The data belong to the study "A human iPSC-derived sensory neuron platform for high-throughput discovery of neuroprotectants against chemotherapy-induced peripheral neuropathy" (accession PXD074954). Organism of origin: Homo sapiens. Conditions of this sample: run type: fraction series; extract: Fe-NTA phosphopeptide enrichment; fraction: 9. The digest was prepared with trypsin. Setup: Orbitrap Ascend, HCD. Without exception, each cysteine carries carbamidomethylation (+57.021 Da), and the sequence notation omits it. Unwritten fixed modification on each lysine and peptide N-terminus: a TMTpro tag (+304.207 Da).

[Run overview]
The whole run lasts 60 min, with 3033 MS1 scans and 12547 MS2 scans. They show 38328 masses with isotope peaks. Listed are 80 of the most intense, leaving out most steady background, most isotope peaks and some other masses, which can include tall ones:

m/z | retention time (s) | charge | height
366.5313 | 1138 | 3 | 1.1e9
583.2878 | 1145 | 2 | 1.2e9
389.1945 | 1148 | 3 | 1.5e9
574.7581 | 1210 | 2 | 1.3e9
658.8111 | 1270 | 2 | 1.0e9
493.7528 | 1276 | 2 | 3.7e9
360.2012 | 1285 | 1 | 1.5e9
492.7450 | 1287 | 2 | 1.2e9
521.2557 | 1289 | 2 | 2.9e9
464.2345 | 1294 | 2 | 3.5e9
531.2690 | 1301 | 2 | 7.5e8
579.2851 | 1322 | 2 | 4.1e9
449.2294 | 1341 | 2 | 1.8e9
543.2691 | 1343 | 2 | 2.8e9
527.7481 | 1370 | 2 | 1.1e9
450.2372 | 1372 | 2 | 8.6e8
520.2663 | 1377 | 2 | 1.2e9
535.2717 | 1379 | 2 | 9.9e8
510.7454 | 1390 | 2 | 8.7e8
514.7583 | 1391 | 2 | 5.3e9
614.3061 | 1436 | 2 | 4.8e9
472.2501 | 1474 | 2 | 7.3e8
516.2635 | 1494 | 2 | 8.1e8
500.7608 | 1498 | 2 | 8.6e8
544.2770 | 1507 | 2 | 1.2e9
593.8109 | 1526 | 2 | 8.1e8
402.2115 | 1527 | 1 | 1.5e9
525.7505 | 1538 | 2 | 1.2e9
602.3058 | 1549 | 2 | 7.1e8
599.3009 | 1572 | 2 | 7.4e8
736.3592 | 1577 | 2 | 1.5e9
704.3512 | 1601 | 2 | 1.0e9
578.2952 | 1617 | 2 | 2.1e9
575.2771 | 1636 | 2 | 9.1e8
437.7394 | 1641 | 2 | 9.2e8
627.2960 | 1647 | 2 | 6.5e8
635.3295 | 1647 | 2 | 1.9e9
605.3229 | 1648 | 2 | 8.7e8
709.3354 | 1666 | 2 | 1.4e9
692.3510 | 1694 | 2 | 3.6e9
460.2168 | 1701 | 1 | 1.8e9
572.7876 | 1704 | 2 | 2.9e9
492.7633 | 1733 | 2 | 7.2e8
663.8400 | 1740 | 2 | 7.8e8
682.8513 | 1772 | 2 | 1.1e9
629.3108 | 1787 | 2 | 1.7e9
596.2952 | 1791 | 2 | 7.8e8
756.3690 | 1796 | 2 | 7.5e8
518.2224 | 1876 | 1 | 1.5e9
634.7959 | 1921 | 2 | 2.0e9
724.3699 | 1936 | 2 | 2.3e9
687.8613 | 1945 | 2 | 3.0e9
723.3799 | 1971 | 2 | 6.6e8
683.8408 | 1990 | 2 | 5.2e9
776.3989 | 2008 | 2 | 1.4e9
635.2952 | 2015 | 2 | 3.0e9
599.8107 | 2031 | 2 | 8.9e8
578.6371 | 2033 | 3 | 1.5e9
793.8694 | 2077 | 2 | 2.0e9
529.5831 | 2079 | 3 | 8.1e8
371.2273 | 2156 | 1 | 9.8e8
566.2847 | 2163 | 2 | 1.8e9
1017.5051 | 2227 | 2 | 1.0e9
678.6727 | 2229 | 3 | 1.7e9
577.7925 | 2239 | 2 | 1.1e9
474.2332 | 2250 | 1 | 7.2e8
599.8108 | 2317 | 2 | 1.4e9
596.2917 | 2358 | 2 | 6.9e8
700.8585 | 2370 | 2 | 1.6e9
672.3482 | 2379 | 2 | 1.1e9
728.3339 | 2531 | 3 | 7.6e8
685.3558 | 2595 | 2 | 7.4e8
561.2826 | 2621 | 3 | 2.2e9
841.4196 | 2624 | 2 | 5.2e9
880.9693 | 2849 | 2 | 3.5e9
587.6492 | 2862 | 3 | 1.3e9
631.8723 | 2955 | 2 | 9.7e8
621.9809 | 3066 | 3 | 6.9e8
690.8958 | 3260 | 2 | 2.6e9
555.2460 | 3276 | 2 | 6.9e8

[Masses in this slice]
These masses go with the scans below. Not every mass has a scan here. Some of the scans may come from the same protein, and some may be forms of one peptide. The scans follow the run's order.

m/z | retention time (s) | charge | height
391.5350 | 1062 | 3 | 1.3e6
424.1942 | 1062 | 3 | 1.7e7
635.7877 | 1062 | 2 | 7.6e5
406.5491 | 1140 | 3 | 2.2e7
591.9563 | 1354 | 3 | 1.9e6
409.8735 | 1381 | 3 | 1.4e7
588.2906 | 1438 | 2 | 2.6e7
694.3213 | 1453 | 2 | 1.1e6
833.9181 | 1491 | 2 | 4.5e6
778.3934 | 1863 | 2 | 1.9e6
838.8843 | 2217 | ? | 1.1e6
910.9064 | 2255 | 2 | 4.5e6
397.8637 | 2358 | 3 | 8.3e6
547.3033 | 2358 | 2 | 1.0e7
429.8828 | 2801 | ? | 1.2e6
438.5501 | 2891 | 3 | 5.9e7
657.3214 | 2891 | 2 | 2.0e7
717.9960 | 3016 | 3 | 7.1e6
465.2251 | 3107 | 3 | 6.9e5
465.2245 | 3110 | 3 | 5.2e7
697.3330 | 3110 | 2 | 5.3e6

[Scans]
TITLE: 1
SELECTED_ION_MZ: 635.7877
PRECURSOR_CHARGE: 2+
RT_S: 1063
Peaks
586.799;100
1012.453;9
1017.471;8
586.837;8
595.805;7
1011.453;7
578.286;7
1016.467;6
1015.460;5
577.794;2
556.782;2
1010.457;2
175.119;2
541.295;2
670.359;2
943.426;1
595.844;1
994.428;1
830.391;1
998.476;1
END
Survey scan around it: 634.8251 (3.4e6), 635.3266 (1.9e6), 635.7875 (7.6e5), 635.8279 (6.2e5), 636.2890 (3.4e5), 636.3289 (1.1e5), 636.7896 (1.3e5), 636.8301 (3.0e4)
Proposed peptide: NNHCVS[+79.9663]R
ID confidence: 0.98
Protein: Lysosomal cholesterol signaling protein (GPR155, Q7Z3F1)
Explained peaks: [(175.119, "y(1)+"), (670.359, "b(3)+"), (830.391, "b(4)+"), (998.476, "b(6)-H3PO4+"), (586.799, "prec-H3PO4++")]

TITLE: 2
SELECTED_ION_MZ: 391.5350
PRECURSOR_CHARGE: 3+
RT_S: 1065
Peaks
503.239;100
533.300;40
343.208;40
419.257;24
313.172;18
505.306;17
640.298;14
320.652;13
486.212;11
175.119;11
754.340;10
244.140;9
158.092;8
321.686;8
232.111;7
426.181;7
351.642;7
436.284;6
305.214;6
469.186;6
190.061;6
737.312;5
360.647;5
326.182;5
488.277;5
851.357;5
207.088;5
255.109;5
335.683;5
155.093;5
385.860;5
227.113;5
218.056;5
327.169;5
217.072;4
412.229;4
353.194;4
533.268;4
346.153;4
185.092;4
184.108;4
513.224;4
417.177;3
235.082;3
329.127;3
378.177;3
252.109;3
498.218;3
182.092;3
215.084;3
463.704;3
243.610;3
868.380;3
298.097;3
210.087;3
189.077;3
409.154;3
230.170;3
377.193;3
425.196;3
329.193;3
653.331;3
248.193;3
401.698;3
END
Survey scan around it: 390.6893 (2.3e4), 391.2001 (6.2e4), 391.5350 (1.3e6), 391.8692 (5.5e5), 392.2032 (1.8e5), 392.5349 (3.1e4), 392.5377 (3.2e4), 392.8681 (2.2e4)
Proposed peptide: NNHCVS[-18.0106]R
ID confidence: 0.90
Protein: Lysosomal cholesterol signaling protein (GPR155, Q7Z3F1)
Explained peaks: [(175.119, "y(1)+"), (244.140, "y(2)+"), (343.208, "y(3)+"), (503.239, "y(4)+"), (640.298, "y(5)+"), (320.652, "y(5)++"), (754.340, "y(6)+"), (419.257, "b(1)+"), (533.300, "b(2)+"), (335.683, "b(3)++"), (158.092, "y(1)-NH3+"), (227.113, "y(2)-NH3+"), (326.182, "y(3)-NH3+"), (486.212, "y(4)-NH3+"), (243.610, "y(4)-NH3++"), (737.312, "y(6)-NH3+"), (653.331, "b(3)-NH3+"), (327.169, "b(3)-NH3++"), (505.306, "a(2)+"), (385.860, "prec-NH3+++"), (252.109, "internal NH"), (298.097, "internal HC"), (329.127, "internal CVS[-18.0106]"), (305.214, "cleaved tag")]

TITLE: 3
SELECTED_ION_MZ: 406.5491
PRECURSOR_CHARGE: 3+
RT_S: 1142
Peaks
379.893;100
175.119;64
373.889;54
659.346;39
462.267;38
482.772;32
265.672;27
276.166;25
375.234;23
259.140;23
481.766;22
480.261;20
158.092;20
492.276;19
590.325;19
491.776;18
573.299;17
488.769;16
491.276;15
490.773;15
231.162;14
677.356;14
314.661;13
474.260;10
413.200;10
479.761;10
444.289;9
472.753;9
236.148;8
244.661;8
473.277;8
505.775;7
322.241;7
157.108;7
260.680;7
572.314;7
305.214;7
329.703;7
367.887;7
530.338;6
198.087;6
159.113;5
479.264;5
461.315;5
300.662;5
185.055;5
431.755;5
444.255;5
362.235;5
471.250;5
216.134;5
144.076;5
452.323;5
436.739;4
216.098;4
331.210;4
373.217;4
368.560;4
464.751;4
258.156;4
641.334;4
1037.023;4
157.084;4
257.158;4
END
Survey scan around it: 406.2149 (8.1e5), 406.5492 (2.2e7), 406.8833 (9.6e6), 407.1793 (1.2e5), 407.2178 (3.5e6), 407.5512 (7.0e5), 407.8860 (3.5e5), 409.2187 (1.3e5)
Proposed peptide: RS[+79.9663]QSVTR
ID confidence: 0.99
Protein: Cdc42 effector protein 4 (CDC42EP4, Q9H3Q1)
Explained peaks: [(175.119, "y(1)+"), (276.166, "y(2)+"), (375.234, "y(3)+"), (462.267, "y(4)+"), (590.325, "y(5)+"), (461.315, "b(1)+"), (231.162, "b(1)++"), (314.661, "b(2)++"), (157.108, "y(1)-H2O+"), (158.092, "y(1)-NH3+"), (258.156, "y(2)-H2O+"), (259.140, "y(2)-NH3+"), (444.255, "y(4)-H2O+"), (572.314, "y(5)-H2O+"), (573.299, "y(5)-NH3+"), (659.346, "y(6)-H3PO4+"), (530.338, "b(2)-H3PO4+"), (265.672, "b(2)-H3PO4++"), (329.703, "b(3)-H3PO4++"), (373.217, "b(4)-H3PO4++"), (413.200, "b(4)-H2O++"), (473.277, "b(6)-H3PO4++"), (373.889, "prec-H3PO4+++"), (198.087, "internal QS-H2O"), (216.098, "internal QS"), (305.214, "cleaved tag")]

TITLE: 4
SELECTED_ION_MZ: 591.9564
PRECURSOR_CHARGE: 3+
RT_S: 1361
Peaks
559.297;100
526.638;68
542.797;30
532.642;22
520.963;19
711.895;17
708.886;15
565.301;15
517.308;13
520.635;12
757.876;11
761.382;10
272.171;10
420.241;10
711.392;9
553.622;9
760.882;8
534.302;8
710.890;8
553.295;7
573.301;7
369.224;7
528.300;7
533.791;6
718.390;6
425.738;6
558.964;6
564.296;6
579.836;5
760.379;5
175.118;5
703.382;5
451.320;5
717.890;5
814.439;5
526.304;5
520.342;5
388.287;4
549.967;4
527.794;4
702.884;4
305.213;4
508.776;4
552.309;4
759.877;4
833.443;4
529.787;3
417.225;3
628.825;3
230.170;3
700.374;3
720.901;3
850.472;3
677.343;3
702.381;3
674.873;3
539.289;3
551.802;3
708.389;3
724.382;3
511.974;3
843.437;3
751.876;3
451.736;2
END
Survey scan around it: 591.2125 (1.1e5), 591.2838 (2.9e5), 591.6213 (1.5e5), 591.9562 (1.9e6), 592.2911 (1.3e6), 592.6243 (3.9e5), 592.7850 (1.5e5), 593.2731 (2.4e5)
Proposed peptide: DQERS[+79.9663]RS[+79.9663]K
ID confidence: 0.85
Protein: Peptidyl-prolyl cis-trans isomerase G (PPIG, Q13427)
Explained peaks: [(451.320, "y(1)+"), (420.241, "b(1)+"), (677.343, "b(3)+"), (833.443, "b(4)+"), (417.225, "b(4)++"), (520.342, "y(2)-H3PO4+"), (843.437, "y(4)-H3PO4+"), (628.825, "y(7)-H3PO4++"), (451.736, "b(5)-H3PO4++"), (529.787, "b(6)-H3PO4++"), (559.297, "prec-H3PO4+++"), (305.213, "cleaved tag")]

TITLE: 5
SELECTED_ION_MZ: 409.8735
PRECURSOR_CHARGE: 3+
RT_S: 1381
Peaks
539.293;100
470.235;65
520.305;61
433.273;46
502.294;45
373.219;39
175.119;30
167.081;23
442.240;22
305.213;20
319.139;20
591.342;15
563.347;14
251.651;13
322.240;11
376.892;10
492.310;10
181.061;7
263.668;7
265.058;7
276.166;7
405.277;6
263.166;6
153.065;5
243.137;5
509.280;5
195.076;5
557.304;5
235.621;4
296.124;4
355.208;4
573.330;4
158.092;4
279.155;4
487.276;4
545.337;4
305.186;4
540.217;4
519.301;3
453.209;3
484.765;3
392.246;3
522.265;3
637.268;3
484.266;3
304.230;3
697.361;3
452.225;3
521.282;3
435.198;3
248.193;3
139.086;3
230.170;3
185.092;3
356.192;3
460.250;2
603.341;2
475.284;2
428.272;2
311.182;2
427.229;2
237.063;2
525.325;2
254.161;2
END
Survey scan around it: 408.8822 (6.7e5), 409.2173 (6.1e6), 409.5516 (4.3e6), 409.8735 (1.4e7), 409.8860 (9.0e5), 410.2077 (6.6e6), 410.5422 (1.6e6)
Proposed peptide: QSAPS[+79.9663]PTR
ID confidence: 0.99
Protein: Isoform 4 of Rap guanine nucleotide exchange factor 1 (RAPGEF1, Q13905-4) (or a close relative)
Explained peaks: [(175.119, "y(1)+"), (276.166, "y(2)+"), (373.219, "y(3)+"), (540.217, "y(4)+"), (637.268, "y(5)+"), (319.139, "y(5)++"), (433.273, "b(1)+"), (520.305, "b(2)+"), (591.342, "b(3)+"), (158.092, "y(1)-NH3+"), (355.208, "y(3)-H2O+"), (356.192, "y(3)-NH3+"), (442.240, "y(4)-H3PO4+"), (539.293, "y(5)-H3PO4+"), (697.361, "y(7)-H3PO4+"), (502.294, "b(2)-H2O+"), (573.330, "b(3)-H2O+"), (405.277, "a(1)+"), (492.310, "a(2)+"), (563.347, "a(3)+"), (237.063, "internal PS[+79.9663]-CO"), (265.058, "internal PS[+79.9663]"), (305.213, "cleaved tag")]

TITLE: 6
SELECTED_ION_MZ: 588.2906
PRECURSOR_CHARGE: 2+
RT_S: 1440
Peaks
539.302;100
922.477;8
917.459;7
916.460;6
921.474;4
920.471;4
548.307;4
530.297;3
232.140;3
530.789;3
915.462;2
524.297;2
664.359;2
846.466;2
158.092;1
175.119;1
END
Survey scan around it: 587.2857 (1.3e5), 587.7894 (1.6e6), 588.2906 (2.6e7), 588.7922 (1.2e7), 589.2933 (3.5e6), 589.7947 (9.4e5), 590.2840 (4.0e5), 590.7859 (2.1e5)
Proposed peptide: SSGQLS[+79.9663]GR
ID confidence: 0.85
Protein: NHS-like protein 3 (NHSL3, Q9P206)
Explained peaks: [(175.119, "y(1)+"), (232.140, "y(2)+"), (664.359, "b(4)+"), (158.092, "y(1)-NH3+"), (846.466, "b(6)-H3PO4+"), (539.302, "prec-H3PO4++")]

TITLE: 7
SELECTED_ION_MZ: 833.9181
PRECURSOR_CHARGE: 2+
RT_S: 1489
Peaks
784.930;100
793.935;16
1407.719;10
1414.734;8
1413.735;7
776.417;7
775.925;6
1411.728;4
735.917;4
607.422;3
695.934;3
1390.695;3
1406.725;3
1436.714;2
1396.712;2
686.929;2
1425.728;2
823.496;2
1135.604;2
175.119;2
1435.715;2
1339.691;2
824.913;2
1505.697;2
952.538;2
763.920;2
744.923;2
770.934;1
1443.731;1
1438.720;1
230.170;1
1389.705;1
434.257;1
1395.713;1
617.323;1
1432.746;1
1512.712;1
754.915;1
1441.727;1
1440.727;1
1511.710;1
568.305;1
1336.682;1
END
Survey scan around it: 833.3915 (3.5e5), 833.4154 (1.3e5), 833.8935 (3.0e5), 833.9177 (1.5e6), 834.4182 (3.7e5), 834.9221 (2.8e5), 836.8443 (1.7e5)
Proposed peptide: ENS[+79.9663]ESEKR
ID confidence: 0.99
Protein: Peptidyl-prolyl cis-trans isomerase G (PPIG, Q13427)
Explained peaks: [(175.119, "y(1)+"), (607.422, "y(2)+"), (823.496, "y(4)+"), (952.538, "y(5)+"), (434.257, "b(1)+"), (1135.604, "y(7)-H3PO4+"), (568.305, "y(7)-H3PO4++"), (617.323, "b(3)-H3PO4+"), (784.930, "prec-H3PO4++"), (824.913, "prec-H2O++")]

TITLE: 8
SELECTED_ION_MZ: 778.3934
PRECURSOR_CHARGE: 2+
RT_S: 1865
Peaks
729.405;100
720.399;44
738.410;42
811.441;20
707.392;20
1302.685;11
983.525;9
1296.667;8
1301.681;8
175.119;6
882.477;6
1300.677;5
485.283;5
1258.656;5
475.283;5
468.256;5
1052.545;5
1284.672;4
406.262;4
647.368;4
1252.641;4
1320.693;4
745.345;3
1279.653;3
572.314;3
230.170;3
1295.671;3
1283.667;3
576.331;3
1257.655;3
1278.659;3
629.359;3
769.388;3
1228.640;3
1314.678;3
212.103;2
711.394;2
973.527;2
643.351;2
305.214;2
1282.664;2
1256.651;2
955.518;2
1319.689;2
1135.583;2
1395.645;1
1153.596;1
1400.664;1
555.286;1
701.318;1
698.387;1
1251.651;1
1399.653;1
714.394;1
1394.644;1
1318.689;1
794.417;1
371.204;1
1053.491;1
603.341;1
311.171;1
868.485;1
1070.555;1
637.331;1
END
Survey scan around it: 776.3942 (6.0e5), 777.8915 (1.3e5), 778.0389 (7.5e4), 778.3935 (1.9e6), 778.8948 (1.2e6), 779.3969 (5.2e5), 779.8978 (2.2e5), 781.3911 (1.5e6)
Proposed peptide: TS[+79.9663]TAPAASPNVR
ID confidence: 0.95
Protein: Pyruvate carboxylase, mitochondrial (PC, P11498)
Explained peaks: [(175.119, "y(1)+"), (485.283, "y(4)+"), (572.314, "y(5)+"), (643.351, "y(6)+"), (714.394, "y(7)+"), (811.441, "y(8)+"), (882.477, "y(9)+"), (983.525, "y(10)+"), (406.262, "b(1)+"), (745.345, "b(4)+"), (371.204, "y(3)-NH3+"), (468.256, "y(4)-NH3+"), (555.286, "y(5)-NH3+"), (794.417, "y(8)-NH3+"), (1052.545, "y(11)-H3PO4+"), (475.283, "b(2)-H3PO4+"), (576.331, "b(3)-H3PO4+"), (647.368, "b(4)-H3PO4+"), (973.527, "b(8)-H3PO4+"), (1053.491, "b(8)-H2O+"), (729.405, "prec-H3PO4++"), (769.388, "prec-H2O++"), (212.103, "internal PN"), (311.171, "internal PNV"), (305.214, "cleaved tag")]

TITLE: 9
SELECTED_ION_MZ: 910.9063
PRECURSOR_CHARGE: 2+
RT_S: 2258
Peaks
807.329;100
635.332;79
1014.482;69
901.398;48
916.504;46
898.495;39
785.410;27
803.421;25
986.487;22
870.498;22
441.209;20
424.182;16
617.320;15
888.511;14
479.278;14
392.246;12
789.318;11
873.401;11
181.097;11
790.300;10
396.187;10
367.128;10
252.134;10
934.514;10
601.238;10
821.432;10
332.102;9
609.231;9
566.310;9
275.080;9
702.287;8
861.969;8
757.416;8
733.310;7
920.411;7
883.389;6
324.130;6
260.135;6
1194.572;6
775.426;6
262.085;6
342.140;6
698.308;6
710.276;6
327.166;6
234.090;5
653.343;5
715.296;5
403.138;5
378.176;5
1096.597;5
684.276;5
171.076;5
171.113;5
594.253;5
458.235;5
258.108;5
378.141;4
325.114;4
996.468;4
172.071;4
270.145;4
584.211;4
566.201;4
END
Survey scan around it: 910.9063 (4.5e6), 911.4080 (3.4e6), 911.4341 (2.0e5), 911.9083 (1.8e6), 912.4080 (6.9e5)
Proposed peptide: SSSS[+79.9663]PALPTAGNCTS
ID confidence: 0.98
Protein: Period circadian protein homolog 1 (PER1, O15534)
Explained peaks: [(367.128, "y(3)+"), (609.231, "y(6)+"), (710.276, "y(7)+"), (807.329, "y(8)+"), (920.411, "y(9)+"), (392.246, "b(1)+"), (479.278, "b(2)+"), (566.310, "b(3)+"), (733.310, "b(4)+"), (901.398, "b(6)+"), (1014.482, "b(7)+"), (789.318, "y(8)-H2O+"), (790.300, "y(8)-NH3+"), (635.332, "b(4)-H3PO4+"), (715.296, "b(4)-H2O+"), (803.421, "b(6)-H3PO4+"), (883.389, "b(6)-H2O+"), (916.504, "b(7)-H3PO4+"), (996.468, "b(7)-H2O+"), (1194.572, "b(9)-H2O+"), (873.401, "a(6)+"), (986.487, "a(7)+"), (172.071, "internal GN"), (234.090, "internal CT-CO"), (252.134, "internal PTA-H2O"), (262.085, "internal CT"), (270.145, "internal PTA"), (275.080, "internal NC"), (327.166, "internal PTAG"), (332.102, "internal GNC"), (403.138, "internal AGNC"), (441.209, "internal PTAGN"), (601.238, "internal PTAGNC")]

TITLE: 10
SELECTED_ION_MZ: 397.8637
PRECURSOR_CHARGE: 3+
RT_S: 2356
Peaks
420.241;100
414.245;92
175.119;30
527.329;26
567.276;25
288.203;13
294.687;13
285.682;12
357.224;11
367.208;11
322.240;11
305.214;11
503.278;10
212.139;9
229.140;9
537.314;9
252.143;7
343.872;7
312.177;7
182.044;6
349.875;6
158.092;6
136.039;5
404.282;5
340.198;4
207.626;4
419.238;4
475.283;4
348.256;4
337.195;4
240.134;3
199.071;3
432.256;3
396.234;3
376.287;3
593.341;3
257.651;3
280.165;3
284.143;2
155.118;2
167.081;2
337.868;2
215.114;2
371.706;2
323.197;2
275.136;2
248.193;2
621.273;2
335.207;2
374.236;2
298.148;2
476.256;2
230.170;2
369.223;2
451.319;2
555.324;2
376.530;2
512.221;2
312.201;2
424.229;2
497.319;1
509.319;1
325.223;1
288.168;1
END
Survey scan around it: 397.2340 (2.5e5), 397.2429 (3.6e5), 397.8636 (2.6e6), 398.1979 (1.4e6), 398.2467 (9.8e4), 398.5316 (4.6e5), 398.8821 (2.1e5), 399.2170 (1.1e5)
Proposed peptide: DM[+15.9949]LGS[+79.9663]LR
ID confidence: 0.99
Protein: Cdc42 effector protein 4 (CDC42EP4, Q9H3Q1)
Explained peaks: [(175.119, "y(1)+"), (288.203, "y(2)+"), (512.221, "y(4)+"), (420.241, "b(1)+"), (567.276, "b(2)+"), (158.092, "y(1)-NH3+"), (357.224, "y(3)-H3PO4+"), (414.245, "y(4)-H3PO4+"), (207.626, "y(4)-H3PO4++"), (527.329, "y(5)-H3PO4+"), (503.278, "b(2)-CH4SO+"), (376.530, "prec-CH4SO+++"), (305.214, "cleaved tag")]

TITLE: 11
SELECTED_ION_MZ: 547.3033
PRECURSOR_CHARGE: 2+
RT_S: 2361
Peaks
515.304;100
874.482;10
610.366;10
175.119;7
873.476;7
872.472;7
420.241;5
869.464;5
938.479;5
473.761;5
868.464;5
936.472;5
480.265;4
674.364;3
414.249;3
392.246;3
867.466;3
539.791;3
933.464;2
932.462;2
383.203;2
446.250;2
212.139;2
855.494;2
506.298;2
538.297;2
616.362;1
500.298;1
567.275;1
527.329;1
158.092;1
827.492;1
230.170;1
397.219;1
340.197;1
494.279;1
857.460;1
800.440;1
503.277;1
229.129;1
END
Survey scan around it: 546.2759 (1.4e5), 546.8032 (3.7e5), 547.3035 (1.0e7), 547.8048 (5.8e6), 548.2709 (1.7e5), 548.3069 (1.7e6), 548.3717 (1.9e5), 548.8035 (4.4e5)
Proposed peptide: DM[+15.9949]LGS[-18.0106]LR
ID confidence: 0.40
Protein: Cdc42 effector protein 4 (CDC42EP4, Q9H3Q1), if the peptide is right
Explained peaks: [(175.119, "y(1)+"), (414.249, "y(4)+"), (527.329, "y(5)+"), (674.364, "y(6)+"), (420.241, "b(1)+"), (567.275, "b(2)+"), (158.092, "y(1)-NH3+"), (340.197, "y(3)-NH3+"), (397.219, "y(4)-NH3+"), (610.366, "y(6)-CH4SO+"), (503.277, "b(2)-CH4SO+"), (616.362, "b(3)-CH4SO+"), (392.246, "a(1)+"), (515.304, "prec-CH4SO++"), (538.297, "prec-H2O++")]

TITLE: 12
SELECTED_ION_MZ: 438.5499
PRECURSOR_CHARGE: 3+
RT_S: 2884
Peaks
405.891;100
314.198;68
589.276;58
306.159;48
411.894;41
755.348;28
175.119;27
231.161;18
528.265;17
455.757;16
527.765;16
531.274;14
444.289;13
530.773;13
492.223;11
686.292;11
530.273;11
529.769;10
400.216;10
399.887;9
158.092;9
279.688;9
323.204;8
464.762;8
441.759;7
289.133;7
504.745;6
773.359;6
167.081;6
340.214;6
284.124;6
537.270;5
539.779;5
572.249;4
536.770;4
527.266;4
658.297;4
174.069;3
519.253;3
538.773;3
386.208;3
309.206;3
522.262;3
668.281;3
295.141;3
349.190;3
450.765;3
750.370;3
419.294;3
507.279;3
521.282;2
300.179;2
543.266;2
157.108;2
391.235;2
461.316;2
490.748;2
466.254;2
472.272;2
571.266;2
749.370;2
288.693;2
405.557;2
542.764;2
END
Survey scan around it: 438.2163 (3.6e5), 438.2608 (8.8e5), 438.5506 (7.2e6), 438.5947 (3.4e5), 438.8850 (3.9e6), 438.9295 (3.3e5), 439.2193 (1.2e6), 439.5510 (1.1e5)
Proposed peptide: RPS[+79.9663]PGEMR
ID confidence: 0.99
Protein: Phostensin (PPP1R18, Q6NYC8)
Explained peaks: [(175.119, "y(1)+"), (306.159, "y(2)+"), (492.223, "y(4)+"), (589.276, "y(5)+"), (295.141, "y(5)++"), (461.316, "b(1)+"), (231.161, "b(1)++"), (279.688, "b(2)++"), (504.745, "b(6)++"), (157.108, "y(1)-H2O+"), (158.092, "y(1)-NH3+"), (289.133, "y(2)-NH3+"), (571.266, "y(5)-H2O+"), (572.249, "y(5)-NH3+"), (658.297, "y(6)-H3PO4+"), (755.348, "y(7)-H3PO4+"), (314.198, "b(3)-H3PO4++"), (391.235, "b(5)-H3PO4++"), (455.757, "b(6)-H3PO4++"), (521.282, "b(7)-H3PO4++"), (405.891, "prec-H3PO4+++"), (284.124, "internal PGE")]

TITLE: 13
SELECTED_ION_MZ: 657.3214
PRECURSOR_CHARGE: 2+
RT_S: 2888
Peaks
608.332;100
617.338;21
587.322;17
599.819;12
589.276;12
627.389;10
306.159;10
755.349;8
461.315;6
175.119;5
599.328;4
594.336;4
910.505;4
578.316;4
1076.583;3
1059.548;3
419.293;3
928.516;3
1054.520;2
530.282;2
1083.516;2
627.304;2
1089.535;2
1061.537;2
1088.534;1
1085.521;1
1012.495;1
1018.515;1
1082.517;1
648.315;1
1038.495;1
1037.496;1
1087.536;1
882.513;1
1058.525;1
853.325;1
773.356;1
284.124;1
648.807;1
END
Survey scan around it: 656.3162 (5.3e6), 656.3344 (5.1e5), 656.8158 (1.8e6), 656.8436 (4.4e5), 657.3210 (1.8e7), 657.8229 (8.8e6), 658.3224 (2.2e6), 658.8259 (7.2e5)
Same neutral mass as scan 12, at another charge and at about the same time. The peaks in common include that scan's b(1)+, y(1)+, y(2)+ and y(5)+.
Proposed peptide: RPS[+79.9663]PGEMR
ID confidence: 0.99
Protein: Phostensin (PPP1R18, Q6NYC8)
Explained peaks: [(175.119, "y(1)+"), (306.159, "y(2)+"), (589.276, "y(5)+"), (853.325, "y(7)+"), (461.315, "b(1)+"), (755.349, "y(7)-H3PO4+"), (627.389, "b(3)-H3PO4+"), (910.505, "b(6)-H3PO4+"), (608.332, "prec-H3PO4++"), (648.315, "prec-H2O++"), (648.807, "prec-NH3++"), (284.124, "internal PGE")]

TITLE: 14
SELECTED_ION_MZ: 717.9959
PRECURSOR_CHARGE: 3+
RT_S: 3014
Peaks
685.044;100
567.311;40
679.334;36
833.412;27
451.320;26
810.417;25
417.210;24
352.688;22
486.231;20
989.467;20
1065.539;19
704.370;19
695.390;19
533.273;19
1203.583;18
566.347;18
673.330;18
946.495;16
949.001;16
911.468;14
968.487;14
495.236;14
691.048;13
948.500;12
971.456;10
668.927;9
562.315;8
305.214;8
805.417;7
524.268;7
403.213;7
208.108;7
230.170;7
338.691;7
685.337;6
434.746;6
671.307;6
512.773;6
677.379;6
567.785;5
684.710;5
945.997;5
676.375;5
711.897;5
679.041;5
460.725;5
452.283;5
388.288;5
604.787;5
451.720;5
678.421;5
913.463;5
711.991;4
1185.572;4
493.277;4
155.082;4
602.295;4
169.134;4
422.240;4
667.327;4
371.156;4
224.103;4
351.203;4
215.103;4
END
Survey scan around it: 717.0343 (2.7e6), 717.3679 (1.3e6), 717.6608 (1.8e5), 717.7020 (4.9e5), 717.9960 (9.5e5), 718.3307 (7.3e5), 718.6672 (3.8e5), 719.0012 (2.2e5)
Proposed peptide: FDHESS[+79.9663]PGTDEDK
ID confidence: 0.85
Alternative assignments: FDHES[+79.9663]SPGTDEDK [0.10]
The fragments leave the site open.
Protein: Peptidyl-prolyl cis-trans isomerase G (PPIG, Q13427)
Explained peaks for the first candidate: [(451.320, "y(1)+"), (566.347, "y(2)+"), (695.390, "y(3)+"), (810.417, "y(4)+"), (911.468, "y(5)+"), (968.487, "y(6)+"), (1065.539, "y(7)+"), (533.273, "y(7)++"), (452.283, "b(1)+"), (567.311, "b(2)+"), (704.370, "b(3)+"), (352.688, "b(3)++"), (833.412, "b(4)+"), (417.210, "b(4)++"), (460.725, "b(5)++"), (677.379, "y(3)-H2O+"), (524.268, "y(7)-H2O++"), (567.785, "y(8)-H3PO4++"), (451.720, "b(5)-H2O++"), (989.467, "b(6)-H3PO4+"), (495.236, "b(6)-H3PO4++"), (676.375, "a(3)+"), (805.417, "a(4)+"), (685.337, "prec-H3PO4+++"), (711.991, "prec-H2O+++"), (155.082, "internal PG"), (371.156, "internal PGTD"), (305.214, "cleaved tag")]

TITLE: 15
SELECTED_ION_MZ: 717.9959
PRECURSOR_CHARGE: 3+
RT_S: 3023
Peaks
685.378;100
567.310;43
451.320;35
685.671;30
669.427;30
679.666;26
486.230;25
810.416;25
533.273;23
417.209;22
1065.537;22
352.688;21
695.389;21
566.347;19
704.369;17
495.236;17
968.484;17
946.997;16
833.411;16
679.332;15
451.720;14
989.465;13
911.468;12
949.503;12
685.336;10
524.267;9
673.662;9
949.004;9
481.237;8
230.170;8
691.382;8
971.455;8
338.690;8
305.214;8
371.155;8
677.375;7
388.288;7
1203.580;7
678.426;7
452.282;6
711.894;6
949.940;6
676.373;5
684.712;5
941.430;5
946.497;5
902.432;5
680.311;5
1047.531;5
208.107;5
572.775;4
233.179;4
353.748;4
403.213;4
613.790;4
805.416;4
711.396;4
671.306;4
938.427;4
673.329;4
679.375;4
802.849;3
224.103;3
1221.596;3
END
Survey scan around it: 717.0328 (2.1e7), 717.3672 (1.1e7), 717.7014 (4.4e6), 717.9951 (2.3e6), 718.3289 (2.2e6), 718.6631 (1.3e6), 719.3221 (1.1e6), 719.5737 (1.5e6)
The same precursor as scan 14 and at about the same time. A modification may sit on another residue here, which would move the fragments between the two sites. Shared peaks include that scan's y(1)+, y(2)+, y(3)+, y(4)+, y(5)+, y(6)+, y(7)+ and y(7)++.
Proposed peptide: FDHES[+79.9663]SPGTDEDK
ID confidence: 0.80
Alternative assignments: FDHESS[+79.9663]PGTDEDK [0.20]
The fragments leave the site open.
Protein: Peptidyl-prolyl cis-trans isomerase G (PPIG, Q13427)
Explained peaks for the first candidate: [(451.320, "y(1)+"), (566.347, "y(2)+"), (695.389, "y(3)+"), (810.416, "y(4)+"), (911.468, "y(5)+"), (968.484, "y(6)+"), (1065.537, "y(7)+"), (533.273, "y(7)++"), (452.282, "b(1)+"), (567.310, "b(2)+"), (704.369, "b(3)+"), (352.688, "b(3)++"), (833.411, "b(4)+"), (417.209, "b(4)++"), (677.375, "y(3)-H2O+"), (1047.531, "y(7)-H2O+"), (524.267, "y(7)-H2O++"), (1221.596, "y(9)-H3PO4+"), (902.432, "b(5)-H3PO4+"), (451.720, "b(5)-H3PO4++"), (989.465, "b(6)-H3PO4+"), (495.236, "b(6)-H3PO4++"), (680.311, "b(10)-H3PO4++"), (676.373, "a(3)+"), (805.416, "a(4)+"), (685.336, "prec-H3PO4+++"), (371.155, "internal PGTD"), (305.214, "cleaved tag")]

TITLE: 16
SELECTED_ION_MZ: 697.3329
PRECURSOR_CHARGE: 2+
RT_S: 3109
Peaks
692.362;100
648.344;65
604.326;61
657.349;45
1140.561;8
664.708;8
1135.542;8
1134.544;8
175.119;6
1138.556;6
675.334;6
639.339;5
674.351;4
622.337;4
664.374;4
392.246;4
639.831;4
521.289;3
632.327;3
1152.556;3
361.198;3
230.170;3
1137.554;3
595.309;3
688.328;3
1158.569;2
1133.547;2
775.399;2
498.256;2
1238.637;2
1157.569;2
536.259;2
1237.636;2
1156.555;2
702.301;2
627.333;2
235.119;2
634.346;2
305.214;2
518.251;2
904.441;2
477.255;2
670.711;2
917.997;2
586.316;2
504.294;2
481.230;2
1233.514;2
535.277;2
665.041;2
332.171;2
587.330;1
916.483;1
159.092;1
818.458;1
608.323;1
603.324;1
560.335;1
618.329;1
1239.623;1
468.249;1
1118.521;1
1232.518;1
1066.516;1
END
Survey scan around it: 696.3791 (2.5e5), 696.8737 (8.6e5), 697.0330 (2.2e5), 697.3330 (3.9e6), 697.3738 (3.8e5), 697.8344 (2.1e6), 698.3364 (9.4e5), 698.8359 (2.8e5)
Proposed peptide: SET[+79.9663]PPHWR
ID confidence: 0.99
Protein: Peptidyl-prolyl cis-trans isomerase G (PPIG, Q13427)
Explained peaks: [(175.119, "y(1)+"), (361.198, "y(2)+"), (498.256, "y(3)+"), (595.309, "y(4)+"), (692.362, "y(5)+"), (392.246, "b(1)+"), (521.289, "b(2)+"), (702.301, "b(3)+"), (481.230, "y(3)-NH3+"), (675.334, "y(5)-NH3+"), (775.399, "y(6)-H3PO4+"), (904.441, "y(7)-H3PO4+"), (604.326, "b(3)-H3PO4+"), (468.249, "b(6)-H3PO4++"), (648.344, "prec-H3PO4++"), (688.328, "prec-H2O++"), (235.119, "internal PH"), (332.171, "internal PPH"), (518.251, "internal PPHW"), (159.092, "immonium W"), (305.214, "cleaved tag")]

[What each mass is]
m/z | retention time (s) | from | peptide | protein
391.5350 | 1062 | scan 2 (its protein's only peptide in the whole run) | NNHCVS[-18.0106]R | GPR155 (rests on one peptide)
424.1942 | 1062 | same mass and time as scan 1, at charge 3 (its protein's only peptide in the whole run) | NNHCVS[+79.9663]R | GPR155 (rests on one peptide)
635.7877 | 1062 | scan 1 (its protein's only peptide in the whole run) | NNHCVS[+79.9663]R | GPR155 (rests on one peptide)
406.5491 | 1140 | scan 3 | RS[+79.9663]QSVTR | CDC42EP4
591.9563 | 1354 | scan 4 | DQERS[+79.9663]RS[+79.9663]K | PPIG
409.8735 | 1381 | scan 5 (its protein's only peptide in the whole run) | QSAPS[+79.9663]PTR | RAPGEF1 (or a close relative) (rests on one peptide)
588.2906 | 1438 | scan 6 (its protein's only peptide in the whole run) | SSGQLS[+79.9663]GR | NHSL3 (rests on one peptide)
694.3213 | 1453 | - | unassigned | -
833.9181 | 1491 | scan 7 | ENS[+79.9663]ESEKR | PPIG
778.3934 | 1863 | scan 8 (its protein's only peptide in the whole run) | TS[+79.9663]TAPAASPNVR | PC (rests on one peptide)
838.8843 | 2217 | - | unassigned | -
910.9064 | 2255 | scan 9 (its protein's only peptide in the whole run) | SSSS[+79.9663]PALPTAGNCTS | PER1 (rests on one peptide)
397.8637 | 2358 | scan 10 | DM[+15.9949]LGS[+79.9663]LR | CDC42EP4
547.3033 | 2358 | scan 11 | DM[+15.9949]LGS[-18.0106]LR (only a guess) | CDC42EP4, if the peptide is right
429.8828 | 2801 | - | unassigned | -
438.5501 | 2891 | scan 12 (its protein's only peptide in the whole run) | RPS[+79.9663]PGEMR | PPP1R18 (rests on one peptide)
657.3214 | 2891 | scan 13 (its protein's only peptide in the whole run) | RPS[+79.9663]PGEMR | PPP1R18 (rests on one peptide)
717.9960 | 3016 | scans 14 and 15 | FDHESS[+79.9663]PGTDEDK (site uncertain) | PPIG
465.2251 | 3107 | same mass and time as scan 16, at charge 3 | SET[+79.9663]PPHWR | PPIG
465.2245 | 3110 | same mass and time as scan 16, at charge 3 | SET[+79.9663]PPHWR | PPIG
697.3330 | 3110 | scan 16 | SET[+79.9663]PPHWR | PPIG

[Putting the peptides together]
- Scans 3 and 10: 2 peptides of Cdc42 effector protein 4 (CDC42EP4, Q9H3Q1). These scans cover residues 88-94 and 101-107 of its 356 residues. Scan 11 may belong here too.
- Scans 4, 7, 14, 15 and 16: 4 peptides of Peptidyl-prolyl cis-trans isomerase G (PPIG, Q13427). These scans cover residues 356-363, 510-517, 656-663 and 740-752 of its 754 residues.